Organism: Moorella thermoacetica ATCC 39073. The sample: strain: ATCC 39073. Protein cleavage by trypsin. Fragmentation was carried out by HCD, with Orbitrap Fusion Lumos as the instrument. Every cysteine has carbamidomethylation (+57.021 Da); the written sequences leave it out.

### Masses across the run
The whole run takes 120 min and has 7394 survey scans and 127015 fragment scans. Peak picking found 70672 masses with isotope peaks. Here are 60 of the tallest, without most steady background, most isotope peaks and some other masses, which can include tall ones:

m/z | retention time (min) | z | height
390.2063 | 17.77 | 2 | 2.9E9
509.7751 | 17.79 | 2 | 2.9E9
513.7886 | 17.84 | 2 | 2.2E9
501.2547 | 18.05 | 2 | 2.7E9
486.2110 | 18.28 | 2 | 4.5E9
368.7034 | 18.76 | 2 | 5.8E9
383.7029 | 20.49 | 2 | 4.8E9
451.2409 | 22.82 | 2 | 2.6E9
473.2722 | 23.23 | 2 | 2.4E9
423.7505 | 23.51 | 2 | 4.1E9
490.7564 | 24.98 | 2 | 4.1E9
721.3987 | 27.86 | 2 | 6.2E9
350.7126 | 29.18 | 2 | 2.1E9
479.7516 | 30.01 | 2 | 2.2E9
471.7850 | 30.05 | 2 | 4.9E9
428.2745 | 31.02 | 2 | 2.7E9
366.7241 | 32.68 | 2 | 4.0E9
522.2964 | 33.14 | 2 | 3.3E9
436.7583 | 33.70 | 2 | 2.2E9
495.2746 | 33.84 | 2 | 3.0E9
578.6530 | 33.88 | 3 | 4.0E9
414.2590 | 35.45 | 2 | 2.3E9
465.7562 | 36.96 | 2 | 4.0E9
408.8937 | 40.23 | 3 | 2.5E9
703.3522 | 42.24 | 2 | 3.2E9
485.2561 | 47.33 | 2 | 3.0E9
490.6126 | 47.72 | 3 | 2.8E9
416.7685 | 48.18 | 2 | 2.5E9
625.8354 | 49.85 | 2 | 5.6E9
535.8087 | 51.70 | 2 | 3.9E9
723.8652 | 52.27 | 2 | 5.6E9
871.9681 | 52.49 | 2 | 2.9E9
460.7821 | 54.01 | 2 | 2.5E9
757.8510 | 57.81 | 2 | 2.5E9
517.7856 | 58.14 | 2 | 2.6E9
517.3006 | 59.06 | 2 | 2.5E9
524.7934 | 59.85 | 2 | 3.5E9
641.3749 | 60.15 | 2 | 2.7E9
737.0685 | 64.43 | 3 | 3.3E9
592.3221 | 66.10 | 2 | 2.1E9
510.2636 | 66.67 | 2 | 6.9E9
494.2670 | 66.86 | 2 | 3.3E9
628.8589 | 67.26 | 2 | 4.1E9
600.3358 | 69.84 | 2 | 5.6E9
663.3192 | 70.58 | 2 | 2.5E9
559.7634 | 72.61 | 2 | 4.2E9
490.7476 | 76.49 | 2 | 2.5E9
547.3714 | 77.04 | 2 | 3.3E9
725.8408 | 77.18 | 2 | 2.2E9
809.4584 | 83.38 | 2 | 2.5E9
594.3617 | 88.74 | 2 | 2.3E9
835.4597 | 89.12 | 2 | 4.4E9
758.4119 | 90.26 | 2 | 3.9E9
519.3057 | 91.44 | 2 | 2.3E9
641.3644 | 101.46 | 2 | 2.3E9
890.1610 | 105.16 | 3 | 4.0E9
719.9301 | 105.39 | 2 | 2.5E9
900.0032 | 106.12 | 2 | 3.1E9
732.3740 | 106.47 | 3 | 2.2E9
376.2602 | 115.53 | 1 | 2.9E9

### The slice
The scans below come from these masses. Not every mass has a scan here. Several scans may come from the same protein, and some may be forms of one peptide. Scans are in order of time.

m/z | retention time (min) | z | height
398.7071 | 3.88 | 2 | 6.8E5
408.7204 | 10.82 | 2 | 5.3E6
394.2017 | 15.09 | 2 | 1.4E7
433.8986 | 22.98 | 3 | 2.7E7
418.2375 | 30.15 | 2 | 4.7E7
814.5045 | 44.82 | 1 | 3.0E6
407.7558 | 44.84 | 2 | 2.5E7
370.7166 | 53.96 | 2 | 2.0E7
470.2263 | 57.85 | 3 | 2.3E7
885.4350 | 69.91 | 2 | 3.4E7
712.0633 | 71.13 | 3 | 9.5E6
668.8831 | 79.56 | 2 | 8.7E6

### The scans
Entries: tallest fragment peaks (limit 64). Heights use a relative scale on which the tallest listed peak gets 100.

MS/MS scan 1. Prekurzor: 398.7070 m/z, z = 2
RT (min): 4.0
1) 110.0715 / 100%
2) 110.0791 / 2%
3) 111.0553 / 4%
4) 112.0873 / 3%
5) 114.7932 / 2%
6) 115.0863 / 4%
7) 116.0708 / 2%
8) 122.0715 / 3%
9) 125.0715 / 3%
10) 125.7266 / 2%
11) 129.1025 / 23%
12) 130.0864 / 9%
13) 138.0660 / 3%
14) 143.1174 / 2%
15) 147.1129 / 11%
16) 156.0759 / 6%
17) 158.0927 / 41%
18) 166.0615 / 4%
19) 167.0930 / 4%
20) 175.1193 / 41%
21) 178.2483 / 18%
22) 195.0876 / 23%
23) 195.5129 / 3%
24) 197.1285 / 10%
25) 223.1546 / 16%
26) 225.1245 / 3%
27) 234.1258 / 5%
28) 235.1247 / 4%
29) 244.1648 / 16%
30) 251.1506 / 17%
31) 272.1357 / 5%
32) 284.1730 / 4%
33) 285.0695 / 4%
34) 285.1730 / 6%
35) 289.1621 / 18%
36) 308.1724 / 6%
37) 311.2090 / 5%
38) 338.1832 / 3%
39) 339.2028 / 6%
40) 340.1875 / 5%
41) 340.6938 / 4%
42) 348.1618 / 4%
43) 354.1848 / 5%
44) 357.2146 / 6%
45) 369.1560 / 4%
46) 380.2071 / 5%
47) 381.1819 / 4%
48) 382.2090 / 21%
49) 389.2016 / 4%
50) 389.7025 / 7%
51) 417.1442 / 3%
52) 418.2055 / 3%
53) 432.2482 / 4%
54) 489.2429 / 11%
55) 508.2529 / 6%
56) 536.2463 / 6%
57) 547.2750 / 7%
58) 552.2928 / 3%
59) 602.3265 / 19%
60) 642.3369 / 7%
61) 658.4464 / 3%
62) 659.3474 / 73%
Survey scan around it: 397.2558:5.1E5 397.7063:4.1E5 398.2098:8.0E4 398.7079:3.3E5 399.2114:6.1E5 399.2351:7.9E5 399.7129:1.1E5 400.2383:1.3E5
Proposed peptide: HGLAENR
Match probability: 0.99
Alternatives: none
From: Sigma54 specific transcriptional regulator, Fis family (Moth_1713, Q2RHS4)
Interpreted peaks: 110.0715 (Imm-H), 112.0873 (Imm-R-NH3), 158.0927 (y_1-NH3), 167.0930 (a_2), 175.1193 (y_1), 195.0876 (b_2), 272.1357 (y_2-NH3), 289.1621 (y_2), 308.1724 (b_3), 389.7025 (precursor-H2O++), 418.2055 (y_3), 489.2429 (y_4), 508.2529 (b_5), 602.3265 (y_5), 659.3474 (y_6)

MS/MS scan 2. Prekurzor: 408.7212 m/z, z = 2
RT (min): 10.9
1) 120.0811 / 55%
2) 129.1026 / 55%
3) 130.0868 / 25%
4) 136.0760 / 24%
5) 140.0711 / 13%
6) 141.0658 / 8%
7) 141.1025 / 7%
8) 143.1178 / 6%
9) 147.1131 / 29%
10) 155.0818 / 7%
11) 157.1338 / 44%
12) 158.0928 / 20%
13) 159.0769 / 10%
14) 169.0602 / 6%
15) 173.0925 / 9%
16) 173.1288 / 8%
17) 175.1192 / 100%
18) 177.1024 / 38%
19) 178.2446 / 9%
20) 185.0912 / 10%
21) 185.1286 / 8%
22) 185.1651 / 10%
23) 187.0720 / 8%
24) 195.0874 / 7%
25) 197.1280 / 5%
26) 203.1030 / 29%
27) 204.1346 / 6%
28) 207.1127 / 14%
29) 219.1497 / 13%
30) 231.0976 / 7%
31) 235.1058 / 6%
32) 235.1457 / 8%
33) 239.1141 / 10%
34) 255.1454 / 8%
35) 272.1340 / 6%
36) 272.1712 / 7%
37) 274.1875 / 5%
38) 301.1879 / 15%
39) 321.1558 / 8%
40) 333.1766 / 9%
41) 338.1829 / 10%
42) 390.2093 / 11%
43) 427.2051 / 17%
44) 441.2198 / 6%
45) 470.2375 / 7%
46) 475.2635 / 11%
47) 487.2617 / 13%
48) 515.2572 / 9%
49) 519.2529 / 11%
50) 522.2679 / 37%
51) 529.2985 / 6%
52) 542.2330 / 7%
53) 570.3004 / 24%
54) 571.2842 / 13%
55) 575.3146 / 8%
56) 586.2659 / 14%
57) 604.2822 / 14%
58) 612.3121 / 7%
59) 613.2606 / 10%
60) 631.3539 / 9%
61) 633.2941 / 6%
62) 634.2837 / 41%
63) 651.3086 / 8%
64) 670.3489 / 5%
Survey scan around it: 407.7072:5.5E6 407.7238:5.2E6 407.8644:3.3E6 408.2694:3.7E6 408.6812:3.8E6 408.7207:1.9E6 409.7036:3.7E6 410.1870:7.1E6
Proposed peptide: QGLQNTR
Match probability: 0.85
Alternatives: none
From: Sigma54 specific transcriptional regulator, Fis family (Moth_1713, Q2RHS4)
Interpreted peaks: 158.0928 (a_2), 169.0602 (b_2-NH3), 175.1192 (y_1), 390.2093 (y_3), 631.3539 (y_5)

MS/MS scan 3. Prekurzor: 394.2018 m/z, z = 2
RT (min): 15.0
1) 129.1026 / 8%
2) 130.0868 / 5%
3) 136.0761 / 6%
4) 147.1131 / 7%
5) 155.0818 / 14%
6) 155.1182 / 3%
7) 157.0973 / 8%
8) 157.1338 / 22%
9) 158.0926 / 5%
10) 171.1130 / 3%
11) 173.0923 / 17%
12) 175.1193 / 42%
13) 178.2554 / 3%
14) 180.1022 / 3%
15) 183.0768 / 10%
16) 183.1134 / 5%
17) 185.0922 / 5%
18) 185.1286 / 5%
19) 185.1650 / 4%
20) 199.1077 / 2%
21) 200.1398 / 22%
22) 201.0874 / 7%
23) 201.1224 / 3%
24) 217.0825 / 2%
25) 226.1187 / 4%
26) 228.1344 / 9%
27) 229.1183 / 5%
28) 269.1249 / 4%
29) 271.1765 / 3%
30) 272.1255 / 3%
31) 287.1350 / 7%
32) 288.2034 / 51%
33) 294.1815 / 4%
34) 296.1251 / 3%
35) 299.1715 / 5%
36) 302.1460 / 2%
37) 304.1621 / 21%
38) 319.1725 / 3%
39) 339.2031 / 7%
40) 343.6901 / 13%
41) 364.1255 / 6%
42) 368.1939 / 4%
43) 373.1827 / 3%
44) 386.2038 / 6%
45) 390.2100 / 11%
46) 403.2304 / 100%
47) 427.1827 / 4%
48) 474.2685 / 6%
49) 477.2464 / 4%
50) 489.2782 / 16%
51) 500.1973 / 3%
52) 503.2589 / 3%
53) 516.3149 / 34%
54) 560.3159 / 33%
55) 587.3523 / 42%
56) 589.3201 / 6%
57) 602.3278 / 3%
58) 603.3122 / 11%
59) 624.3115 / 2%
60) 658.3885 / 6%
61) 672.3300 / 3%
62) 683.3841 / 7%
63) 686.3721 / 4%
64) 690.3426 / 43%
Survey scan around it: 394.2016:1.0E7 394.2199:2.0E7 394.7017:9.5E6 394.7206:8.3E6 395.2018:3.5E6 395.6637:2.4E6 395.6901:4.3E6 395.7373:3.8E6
Proposed peptide: PSEADIR
Match probability: 0.99
Alternatives: none
From: Sigma54 specific transcriptional regulator, Fis family (Moth_1713, Q2RHS4)
Interpreted peaks: 157.0973 (a_2), 158.0926 (y_1-NH3), 173.0923 (internal EA-CO), 175.1193 (y_1), 183.0768 (internal EA-H2O), 185.0922 (b_2), 201.0874 (internal EA), 201.1224 (internal DI-CO), 217.0825 (internal SE), 229.1183 (internal DI), 271.1765 (y_2-NH3), 288.2034 (y_2), 296.1251 (b_3-H2O), 386.2038 (y_3-NH3), 403.2304 (y_3), 474.2685 (y_4), 500.1973 (b_5), 603.3122 (y_5), 672.3300 (y_6-H2O), 690.3426 (y_6)

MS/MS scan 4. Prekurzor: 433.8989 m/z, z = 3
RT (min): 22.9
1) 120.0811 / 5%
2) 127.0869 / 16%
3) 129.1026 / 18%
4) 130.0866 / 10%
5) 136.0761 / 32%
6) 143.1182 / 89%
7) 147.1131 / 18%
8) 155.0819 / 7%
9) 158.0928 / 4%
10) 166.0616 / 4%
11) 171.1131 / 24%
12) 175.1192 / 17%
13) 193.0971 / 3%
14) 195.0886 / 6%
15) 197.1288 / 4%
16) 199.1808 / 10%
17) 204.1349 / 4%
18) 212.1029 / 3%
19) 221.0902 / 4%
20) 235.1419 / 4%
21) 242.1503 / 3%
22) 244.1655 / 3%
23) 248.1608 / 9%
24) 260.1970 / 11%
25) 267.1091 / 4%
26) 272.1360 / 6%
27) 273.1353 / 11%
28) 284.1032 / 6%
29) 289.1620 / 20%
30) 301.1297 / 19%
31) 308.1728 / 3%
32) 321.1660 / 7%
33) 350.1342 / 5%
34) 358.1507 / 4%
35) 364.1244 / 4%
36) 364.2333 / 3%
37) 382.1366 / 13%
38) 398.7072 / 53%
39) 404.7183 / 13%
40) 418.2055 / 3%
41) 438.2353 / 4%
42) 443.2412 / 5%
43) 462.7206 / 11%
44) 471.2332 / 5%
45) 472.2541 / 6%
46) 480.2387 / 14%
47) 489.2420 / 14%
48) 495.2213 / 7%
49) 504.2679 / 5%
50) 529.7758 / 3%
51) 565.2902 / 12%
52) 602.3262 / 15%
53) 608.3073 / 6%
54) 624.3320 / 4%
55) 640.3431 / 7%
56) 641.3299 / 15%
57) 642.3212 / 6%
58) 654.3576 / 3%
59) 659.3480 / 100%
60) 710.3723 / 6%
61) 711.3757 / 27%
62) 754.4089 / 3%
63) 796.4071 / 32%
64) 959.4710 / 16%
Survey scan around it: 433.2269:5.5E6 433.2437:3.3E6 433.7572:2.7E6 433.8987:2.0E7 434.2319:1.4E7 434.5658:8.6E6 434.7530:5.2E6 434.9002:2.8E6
Compared with scan 1, the neutral mass is about 503.28 Da heavier. Recurring here: scan 1's y_1, y_2, y_3, y_4, y_5 and y_6.
Proposed peptide: AVAVYHGLAENR
Match probability: 0.99
Alternatives: none
From: Sigma54 specific transcriptional regulator, Fis family (Moth_1713, Q2RHS4)
Interpreted peaks: 136.0761 (Imm-Y), 143.1182 (a_2), 158.0928 (y_1-NH3), 171.1131 (b_2), 175.1192 (y_1), 195.0886 (internal HG), 242.1503 (b_3), 272.1360 (y_2-NH3), 273.1353 (internal YH-CO), 289.1620 (y_2), 301.1297 (internal YH), 308.1728 (internal HGL), 358.1507 (internal YHG), 398.7072 (y_7++), 418.2055 (y_3), 471.2332 (y_4-H2O), 480.2387 (y_8++), 489.2420 (y_4), 529.7758 (y_9++), 565.2902 (y_10++), 602.3262 (y_5), 642.3212 (y_6-NH3), 659.3480 (y_6), 796.4071 (y_7), 959.4710 (y_8)

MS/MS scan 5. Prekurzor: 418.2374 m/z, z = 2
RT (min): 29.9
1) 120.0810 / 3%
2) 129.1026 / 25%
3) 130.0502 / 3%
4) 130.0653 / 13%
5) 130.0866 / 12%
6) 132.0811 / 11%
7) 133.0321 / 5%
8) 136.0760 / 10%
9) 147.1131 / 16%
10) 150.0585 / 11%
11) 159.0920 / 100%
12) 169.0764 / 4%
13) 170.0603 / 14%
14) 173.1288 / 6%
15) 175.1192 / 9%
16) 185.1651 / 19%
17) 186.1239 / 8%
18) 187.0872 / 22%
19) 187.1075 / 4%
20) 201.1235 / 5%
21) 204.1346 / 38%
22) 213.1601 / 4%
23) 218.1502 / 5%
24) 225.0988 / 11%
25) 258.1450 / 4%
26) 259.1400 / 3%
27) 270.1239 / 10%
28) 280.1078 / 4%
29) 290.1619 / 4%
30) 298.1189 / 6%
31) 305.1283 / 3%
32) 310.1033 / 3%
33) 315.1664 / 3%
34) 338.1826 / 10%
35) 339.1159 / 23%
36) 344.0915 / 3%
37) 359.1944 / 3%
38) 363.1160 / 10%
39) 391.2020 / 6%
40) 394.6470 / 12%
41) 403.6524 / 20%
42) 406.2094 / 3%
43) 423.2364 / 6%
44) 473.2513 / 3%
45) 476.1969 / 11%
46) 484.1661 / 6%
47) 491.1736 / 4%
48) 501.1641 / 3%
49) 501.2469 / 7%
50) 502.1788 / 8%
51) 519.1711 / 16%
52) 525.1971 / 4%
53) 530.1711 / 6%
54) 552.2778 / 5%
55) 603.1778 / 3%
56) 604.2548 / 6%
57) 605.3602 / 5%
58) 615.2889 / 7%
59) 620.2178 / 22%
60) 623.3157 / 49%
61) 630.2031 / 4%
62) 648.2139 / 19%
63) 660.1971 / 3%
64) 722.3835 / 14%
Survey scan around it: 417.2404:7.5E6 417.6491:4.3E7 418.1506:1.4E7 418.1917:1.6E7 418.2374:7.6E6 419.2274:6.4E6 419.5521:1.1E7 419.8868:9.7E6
Proposed peptide: IVAEFTR
Match probability: 0.99
Alternatives: none
From: Sigma54 specific transcriptional regulator, Fis family (Moth_1713, Q2RHS4)
Interpreted peaks: 120.0810 (Imm-F), 175.1192 (y_1), 185.1651 (a_2), 213.1601 (b_2), 259.1400 (y_2-NH3), 406.2094 (y_3-NH3), 423.2364 (y_3), 552.2778 (y_4), 623.3157 (y_5), 722.3835 (y_6)

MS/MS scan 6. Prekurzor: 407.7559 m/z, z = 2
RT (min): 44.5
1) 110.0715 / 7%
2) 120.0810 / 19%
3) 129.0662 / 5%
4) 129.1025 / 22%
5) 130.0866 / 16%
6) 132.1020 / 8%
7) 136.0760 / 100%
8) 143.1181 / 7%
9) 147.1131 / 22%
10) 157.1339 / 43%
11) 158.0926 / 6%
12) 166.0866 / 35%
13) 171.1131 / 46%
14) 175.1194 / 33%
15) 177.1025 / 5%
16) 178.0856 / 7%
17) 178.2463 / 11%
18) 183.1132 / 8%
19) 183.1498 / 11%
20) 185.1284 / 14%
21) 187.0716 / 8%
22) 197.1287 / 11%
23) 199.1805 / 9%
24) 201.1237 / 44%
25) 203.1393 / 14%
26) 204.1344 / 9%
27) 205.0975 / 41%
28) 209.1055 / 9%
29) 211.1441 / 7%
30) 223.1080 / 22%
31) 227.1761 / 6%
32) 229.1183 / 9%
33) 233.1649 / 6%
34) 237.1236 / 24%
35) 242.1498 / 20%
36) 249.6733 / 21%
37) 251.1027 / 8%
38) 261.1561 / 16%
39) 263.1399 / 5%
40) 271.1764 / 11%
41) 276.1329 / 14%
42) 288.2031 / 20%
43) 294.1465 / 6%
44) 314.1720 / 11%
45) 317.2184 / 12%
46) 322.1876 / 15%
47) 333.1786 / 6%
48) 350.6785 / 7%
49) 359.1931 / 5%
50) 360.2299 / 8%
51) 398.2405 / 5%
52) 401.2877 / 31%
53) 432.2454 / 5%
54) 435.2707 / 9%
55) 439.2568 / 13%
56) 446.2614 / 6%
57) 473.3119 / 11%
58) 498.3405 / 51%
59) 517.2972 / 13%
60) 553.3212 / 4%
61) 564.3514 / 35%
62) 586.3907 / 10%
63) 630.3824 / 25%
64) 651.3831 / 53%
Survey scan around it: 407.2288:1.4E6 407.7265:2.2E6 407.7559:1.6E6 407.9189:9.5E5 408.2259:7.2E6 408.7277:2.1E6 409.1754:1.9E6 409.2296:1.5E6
Proposed peptide: AILAELGK
Match probability: 0.90
Alternatives: none
From: Sigma54 specific transcriptional regulator, Fis family (Moth_1713, Q2RHS4)
Interpreted peaks: 129.1025 (y_1-H2O), 130.0866 (y_1-NH3), 147.1131 (y_1), 157.1339 (a_2), 185.1284 (b_2), 204.1344 (y_2), 317.2184 (y_3), 446.2614 (y_4), 517.2972 (y_5), 630.3824 (y_6)

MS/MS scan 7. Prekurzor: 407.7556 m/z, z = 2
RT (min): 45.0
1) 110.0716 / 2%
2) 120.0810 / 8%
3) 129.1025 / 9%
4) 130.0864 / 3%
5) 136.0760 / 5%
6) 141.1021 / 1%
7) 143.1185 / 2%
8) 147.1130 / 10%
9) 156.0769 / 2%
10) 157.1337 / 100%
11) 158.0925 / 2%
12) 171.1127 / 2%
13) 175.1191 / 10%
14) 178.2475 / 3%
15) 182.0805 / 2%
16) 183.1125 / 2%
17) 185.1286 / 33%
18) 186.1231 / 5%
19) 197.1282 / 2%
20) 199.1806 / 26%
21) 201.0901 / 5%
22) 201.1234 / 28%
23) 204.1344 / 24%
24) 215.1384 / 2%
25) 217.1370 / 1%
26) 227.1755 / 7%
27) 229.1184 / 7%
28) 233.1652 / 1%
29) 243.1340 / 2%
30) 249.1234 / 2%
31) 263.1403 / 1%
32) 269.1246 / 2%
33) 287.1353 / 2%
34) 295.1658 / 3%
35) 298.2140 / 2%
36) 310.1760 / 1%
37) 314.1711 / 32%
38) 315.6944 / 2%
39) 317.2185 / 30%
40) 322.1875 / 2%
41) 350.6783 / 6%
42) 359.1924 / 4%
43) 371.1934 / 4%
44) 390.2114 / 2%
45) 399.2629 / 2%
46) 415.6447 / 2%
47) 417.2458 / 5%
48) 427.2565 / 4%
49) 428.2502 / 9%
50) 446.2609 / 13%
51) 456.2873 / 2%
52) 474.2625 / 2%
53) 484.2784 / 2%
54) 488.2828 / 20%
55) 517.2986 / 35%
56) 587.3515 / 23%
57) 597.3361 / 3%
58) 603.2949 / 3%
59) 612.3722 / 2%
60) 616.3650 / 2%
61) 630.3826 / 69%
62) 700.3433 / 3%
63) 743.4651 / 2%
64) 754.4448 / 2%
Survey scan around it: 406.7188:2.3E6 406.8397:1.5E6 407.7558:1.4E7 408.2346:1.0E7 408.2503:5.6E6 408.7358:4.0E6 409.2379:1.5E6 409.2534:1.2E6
The same precursor as scan 6 and at about the same time. The peaks in common include scan 6's b_2, y_1, y_2, y_3, y_4, y_5 and y_6.
Proposed peptide: AILAELGK
Match probability: 0.99
Alternatives: none
From: Sigma54 specific transcriptional regulator, Fis family (Moth_1713, Q2RHS4)
Interpreted peaks: 129.1025 (y_1-H2O), 130.0864 (y_1-NH3), 143.1185 (internal LG-CO), 147.1130 (y_1), 157.1337 (a_2), 171.1127 (internal LG), 185.1286 (b_2), 186.1231 (y_2-H2O), 199.1806 (internal IL-CO), 204.1344 (y_2), 215.1384 (internal EL-CO), 227.1755 (internal IL), 243.1340 (internal EL), 298.2140 (b_3), 314.1711 (internal LAE), 315.6944 (y_6++), 317.2185 (y_3), 371.1934 (internal AELG), 427.2565 (internal ILAE), 428.2502 (y_4-H2O), 446.2609 (y_4), 517.2986 (y_5), 612.3722 (y_6-H2O), 630.3826 (y_6), 743.4651 (y_7)

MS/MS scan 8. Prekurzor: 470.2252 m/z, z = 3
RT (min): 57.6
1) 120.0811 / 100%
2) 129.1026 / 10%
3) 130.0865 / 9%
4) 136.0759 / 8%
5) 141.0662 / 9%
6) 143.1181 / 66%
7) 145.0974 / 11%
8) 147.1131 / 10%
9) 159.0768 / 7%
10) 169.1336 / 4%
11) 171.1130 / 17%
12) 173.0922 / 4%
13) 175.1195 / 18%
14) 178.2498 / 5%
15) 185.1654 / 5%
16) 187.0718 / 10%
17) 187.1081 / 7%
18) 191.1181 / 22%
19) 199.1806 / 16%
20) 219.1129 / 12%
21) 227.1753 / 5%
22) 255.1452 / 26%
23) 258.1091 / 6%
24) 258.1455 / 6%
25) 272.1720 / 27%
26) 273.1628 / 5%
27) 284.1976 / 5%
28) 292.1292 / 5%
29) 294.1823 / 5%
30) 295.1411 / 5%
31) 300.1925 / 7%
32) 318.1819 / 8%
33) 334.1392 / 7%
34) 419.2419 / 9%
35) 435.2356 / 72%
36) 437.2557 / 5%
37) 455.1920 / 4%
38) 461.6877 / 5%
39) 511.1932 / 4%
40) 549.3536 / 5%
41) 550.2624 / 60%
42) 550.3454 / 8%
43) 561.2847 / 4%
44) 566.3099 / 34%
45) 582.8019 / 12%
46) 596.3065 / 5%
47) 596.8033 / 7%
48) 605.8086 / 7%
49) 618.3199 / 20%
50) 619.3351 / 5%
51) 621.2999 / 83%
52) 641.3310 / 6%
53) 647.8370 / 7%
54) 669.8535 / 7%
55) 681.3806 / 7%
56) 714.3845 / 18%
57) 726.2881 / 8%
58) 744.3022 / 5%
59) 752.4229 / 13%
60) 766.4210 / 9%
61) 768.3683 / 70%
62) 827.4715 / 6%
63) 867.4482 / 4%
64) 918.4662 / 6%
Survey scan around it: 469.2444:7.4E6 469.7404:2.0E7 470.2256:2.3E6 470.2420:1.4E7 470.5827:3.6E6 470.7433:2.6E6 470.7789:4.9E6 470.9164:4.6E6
Proposed peptide: EFHDQSVFFPR
Match probability: 0.99
Alternatives: none
From: Sigma54 specific transcriptional regulator, Fis family (Moth_1713, Q2RHS4)
Interpreted peaks: 120.0811 (Imm-F), 175.1195 (y_1), 255.1452 (y_2-NH3), 272.1720 (y_2), 419.2419 (y_3), 511.1932 (b_4-H2O), 566.3099 (y_4), 726.2881 (b_6-H2O), 744.3022 (b_6)

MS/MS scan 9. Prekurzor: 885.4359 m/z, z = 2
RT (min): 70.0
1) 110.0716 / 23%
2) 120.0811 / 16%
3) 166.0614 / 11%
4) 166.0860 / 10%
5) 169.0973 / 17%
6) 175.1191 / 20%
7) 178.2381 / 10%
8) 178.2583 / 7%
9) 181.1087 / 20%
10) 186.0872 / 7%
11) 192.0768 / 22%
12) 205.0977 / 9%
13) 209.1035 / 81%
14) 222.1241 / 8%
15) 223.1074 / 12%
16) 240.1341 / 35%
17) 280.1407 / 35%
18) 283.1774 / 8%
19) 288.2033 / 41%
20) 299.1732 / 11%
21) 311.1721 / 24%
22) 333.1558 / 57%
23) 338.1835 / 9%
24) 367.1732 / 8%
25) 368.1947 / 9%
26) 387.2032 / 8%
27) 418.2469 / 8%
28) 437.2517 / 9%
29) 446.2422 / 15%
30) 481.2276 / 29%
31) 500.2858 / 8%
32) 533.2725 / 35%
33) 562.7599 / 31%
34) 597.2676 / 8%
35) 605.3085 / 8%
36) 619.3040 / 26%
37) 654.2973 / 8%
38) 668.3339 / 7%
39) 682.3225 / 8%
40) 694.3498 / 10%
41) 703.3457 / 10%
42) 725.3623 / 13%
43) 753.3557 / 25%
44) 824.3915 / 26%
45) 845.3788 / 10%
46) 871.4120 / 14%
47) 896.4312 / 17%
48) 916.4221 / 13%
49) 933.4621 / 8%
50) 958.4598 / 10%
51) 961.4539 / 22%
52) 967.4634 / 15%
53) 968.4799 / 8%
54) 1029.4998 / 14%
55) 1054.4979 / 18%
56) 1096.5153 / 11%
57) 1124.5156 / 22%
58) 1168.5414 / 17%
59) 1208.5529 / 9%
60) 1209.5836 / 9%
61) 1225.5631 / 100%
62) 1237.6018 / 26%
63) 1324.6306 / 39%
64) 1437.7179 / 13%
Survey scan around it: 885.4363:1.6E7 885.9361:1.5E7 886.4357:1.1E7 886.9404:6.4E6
Proposed peptide: FGQLVGNSAAMQEVYR
Match probability: 0.99
Alternatives: none
From: Sigma54 specific transcriptional regulator, Fis family (Moth_1713, Q2RHS4)
Interpreted peaks: 120.0811 (Imm-F), 175.1191 (y_1), 205.0977 (b_2), 299.1732 (internal GQL), 333.1558 (b_3), 338.1835 (y_2), 418.2469 (a_4), 437.2517 (y_3), 446.2422 (b_4), 694.3498 (y_5), 896.4312 (y_7), 967.4634 (y_8), 1054.4979 (y_9), 1168.5414 (y_10), 1225.5631 (y_11), 1324.6306 (y_12), 1437.7179 (y_13)

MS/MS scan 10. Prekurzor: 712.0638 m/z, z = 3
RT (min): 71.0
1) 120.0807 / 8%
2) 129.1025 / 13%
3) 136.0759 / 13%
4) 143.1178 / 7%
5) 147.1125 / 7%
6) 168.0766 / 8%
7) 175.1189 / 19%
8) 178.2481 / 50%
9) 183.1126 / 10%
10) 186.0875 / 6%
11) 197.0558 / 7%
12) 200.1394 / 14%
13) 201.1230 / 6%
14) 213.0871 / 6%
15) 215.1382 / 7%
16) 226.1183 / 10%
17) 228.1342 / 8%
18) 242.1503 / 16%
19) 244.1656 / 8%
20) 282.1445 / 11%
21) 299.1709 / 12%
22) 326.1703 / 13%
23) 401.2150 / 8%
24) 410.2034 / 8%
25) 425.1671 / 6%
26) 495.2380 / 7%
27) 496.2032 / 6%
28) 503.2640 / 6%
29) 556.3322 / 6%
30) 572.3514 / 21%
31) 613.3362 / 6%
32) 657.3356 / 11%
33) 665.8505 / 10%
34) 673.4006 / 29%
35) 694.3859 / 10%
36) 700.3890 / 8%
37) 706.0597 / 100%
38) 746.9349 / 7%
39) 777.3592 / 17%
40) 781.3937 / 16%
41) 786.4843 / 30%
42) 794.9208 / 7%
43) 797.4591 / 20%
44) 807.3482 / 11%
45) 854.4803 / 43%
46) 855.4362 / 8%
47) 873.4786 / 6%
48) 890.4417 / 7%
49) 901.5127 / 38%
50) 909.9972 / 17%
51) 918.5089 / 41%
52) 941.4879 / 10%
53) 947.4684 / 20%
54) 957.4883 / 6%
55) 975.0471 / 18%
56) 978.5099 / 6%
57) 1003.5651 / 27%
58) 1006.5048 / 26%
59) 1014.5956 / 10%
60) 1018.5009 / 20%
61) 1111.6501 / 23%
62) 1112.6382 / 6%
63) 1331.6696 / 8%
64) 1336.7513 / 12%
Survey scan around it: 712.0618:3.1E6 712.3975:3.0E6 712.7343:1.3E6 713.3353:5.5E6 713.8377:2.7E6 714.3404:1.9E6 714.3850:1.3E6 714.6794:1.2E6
Proposed peptide: QGLQNTRPQPLDLTGINLR
Match probability: 0.99
Alternatives: none
From: Sigma54 specific transcriptional regulator, Fis family (Moth_1713, Q2RHS4)
Interpreted peaks: 168.0766 (b_2-H2O), 175.1189 (y_1), 186.0875 (b_2), 200.1394 (internal IN-CO), 215.1382 (internal LT), 226.1183 (internal PQ), 228.1342 (internal IN), 242.1503 (internal LQ), 282.1445 (b_3-NH3), 299.1709 (b_3), 326.1703 (internal PLD), 410.2034 (b_4-NH3), 503.2640 (b_9-H2O++), 556.3322 (y_10++), 572.3514 (y_5), 665.8505 (b_12-H2O++), 673.4006 (y_6), 706.0597 (precursor-H2O+++), 746.9349 (y_13++), 781.3937 (b_7-NH3), 786.4843 (y_7), 797.4591 (y_14++), 854.4803 (y_15++), 901.5127 (y_8), 909.9972 (y_16-NH3++), 918.5089 (y_16++), 975.0471 (y_17++), 1003.5651 (y_18++), 1006.5048 (b_9-NH3), 1014.5956 (y_9), 1111.6501 (y_10), 1331.6696 (b_12-NH3), 1336.7513 (y_12)

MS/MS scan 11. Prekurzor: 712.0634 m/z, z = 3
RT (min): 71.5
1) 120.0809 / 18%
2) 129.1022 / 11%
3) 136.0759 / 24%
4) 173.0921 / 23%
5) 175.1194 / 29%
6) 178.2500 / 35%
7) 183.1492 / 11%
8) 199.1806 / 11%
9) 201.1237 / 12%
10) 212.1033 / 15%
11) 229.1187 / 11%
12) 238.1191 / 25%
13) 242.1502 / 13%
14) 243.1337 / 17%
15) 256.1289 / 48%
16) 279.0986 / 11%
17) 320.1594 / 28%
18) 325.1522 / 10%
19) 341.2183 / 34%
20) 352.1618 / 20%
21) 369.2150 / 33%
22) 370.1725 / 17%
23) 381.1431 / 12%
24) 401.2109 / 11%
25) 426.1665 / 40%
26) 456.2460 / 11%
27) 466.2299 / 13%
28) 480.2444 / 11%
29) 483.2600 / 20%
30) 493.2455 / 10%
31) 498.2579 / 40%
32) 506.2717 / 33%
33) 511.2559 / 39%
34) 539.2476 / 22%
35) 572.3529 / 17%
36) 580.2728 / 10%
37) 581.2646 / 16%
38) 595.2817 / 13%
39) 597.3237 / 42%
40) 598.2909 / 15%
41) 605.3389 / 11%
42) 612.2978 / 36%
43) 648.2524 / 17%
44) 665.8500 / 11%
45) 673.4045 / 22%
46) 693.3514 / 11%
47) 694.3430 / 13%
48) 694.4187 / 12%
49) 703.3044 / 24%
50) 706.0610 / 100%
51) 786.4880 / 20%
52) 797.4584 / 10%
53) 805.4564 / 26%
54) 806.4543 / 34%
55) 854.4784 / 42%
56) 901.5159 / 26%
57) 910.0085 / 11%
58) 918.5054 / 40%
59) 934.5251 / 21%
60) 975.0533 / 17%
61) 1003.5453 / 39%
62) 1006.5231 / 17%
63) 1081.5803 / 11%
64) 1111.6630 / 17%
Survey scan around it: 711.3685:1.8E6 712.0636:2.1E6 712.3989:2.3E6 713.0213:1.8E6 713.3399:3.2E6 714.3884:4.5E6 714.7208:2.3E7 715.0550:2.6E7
Same precursor as scan 10 and at about the same time. Recurring here: scan 10's y_7, y_8, y_10, y_14++, y_15++, y_16++, y_17++ and y_18++.
Proposed peptide: QGLQNTRPQPLDLTGINLR
Match probability: 0.99
Alternatives: none
From: Sigma54 specific transcriptional regulator, Fis family (Moth_1713, Q2RHS4)
Interpreted peaks: 175.1194 (y_1), 341.2183 (internal INL), 572.3529 (y_5), 597.3237 (internal PLDLTG), 665.8500 (b_12-H2O++), 673.4045 (y_6), 706.0610 (precursor-H2O+++), 786.4880 (y_7), 797.4584 (y_14++), 854.4784 (y_15++), 901.5159 (y_8), 910.0085 (y_16-NH3++), 918.5054 (y_16++), 975.0533 (y_17++), 1003.5453 (y_18++), 1006.5231 (b_9-NH3), 1111.6630 (y_10)

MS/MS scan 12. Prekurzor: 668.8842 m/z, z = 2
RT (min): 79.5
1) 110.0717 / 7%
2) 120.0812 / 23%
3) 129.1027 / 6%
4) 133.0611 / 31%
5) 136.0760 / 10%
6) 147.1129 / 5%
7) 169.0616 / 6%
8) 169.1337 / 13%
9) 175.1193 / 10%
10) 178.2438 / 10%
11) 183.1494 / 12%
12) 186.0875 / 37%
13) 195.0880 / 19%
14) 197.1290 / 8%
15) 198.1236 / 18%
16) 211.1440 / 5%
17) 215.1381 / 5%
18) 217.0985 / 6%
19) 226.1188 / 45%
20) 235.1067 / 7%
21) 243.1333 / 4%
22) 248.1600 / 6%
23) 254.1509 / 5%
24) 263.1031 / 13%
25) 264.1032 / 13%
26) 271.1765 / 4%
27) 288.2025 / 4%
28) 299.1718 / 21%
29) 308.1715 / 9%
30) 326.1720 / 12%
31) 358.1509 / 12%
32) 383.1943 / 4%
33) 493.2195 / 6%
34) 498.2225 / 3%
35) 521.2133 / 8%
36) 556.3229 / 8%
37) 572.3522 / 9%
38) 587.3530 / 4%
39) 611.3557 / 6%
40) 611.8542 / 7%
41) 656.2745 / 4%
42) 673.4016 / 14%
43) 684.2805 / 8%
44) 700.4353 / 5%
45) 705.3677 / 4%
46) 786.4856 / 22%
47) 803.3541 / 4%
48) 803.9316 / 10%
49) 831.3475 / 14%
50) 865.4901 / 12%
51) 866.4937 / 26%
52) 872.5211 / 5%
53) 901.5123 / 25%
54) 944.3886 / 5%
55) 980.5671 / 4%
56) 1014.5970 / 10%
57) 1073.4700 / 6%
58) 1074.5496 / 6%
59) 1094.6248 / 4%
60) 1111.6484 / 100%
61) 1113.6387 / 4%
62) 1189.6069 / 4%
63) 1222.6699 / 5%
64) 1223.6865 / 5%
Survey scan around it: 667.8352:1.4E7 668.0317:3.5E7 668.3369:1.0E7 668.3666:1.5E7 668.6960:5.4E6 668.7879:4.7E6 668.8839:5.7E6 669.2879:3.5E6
Against scan 11, the neutral mass is about 797.41 Da lighter. The peaks in common include scan 11's y_1, y_5, y_6, y_7, y_8 and y_10.
Proposed peptide: PQPLDLTGINLR
Match probability: 0.99
Alternatives: none
From: Sigma54 specific transcriptional regulator, Fis family (Moth_1713, Q2RHS4)
Interpreted peaks: 175.1193 (y_1), 198.1236 (a_2), 226.1188 (b_2), 271.1765 (y_2-NH3), 288.2025 (y_2), 326.1720 (internal PLD), 556.3229 (y_10++), 572.3522 (y_5), 611.3557 (y_11-H2O++), 611.8542 (y_11-H2O++ isotope), 673.4016 (y_6), 786.4856 (y_7), 901.5123 (y_8), 1014.5970 (y_9), 1094.6248 (y_10-NH3), 1111.6484 (y_10), 1222.6699 (y_11-NH3)

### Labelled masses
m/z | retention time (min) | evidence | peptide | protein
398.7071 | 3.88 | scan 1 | HGLAENR | Sigma54 specific transcriptional regulator, Fis family (Q2RHS4)
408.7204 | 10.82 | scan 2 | QGLQNTR | Sigma54 specific transcriptional regulator, Fis family (Q2RHS4)
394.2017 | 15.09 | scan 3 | PSEADIR | Sigma54 specific transcriptional regulator, Fis family (Q2RHS4)
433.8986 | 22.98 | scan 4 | AVAVYHGLAENR | Sigma54 specific transcriptional regulator, Fis family (Q2RHS4)
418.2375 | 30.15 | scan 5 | IVAEFTR | Sigma54 specific transcriptional regulator, Fis family (Q2RHS4)
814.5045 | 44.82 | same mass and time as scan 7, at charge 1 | AILAELGK | Sigma54 specific transcriptional regulator, Fis family (Q2RHS4)
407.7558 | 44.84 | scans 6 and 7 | AILAELGK | Sigma54 specific transcriptional regulator, Fis family (Q2RHS4)
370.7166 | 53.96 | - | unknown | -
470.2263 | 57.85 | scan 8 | EFHDQSVFFPR | Sigma54 specific transcriptional regulator, Fis family (Q2RHS4)
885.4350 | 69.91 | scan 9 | FGQLVGNSAAMQEVYR | Sigma54 specific transcriptional regulator, Fis family (Q2RHS4)
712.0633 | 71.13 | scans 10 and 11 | QGLQNTRPQPLDLTGINLR | Sigma54 specific transcriptional regulator, Fis family (Q2RHS4)
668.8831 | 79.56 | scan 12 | PQPLDLTGINLR | Sigma54 specific transcriptional regulator, Fis family (Q2RHS4)

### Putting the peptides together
- Scans 1, 2, 3, 4, 5, 6, 7, 8, 9, 10, 11 and 12: 10 peptides of Sigma54 specific transcriptional regulator, Fis family (Moth_1713, Q2RHS4). These scans cover residues 314-339, 341-366, 387-398 and 426-441 of its 748 residues.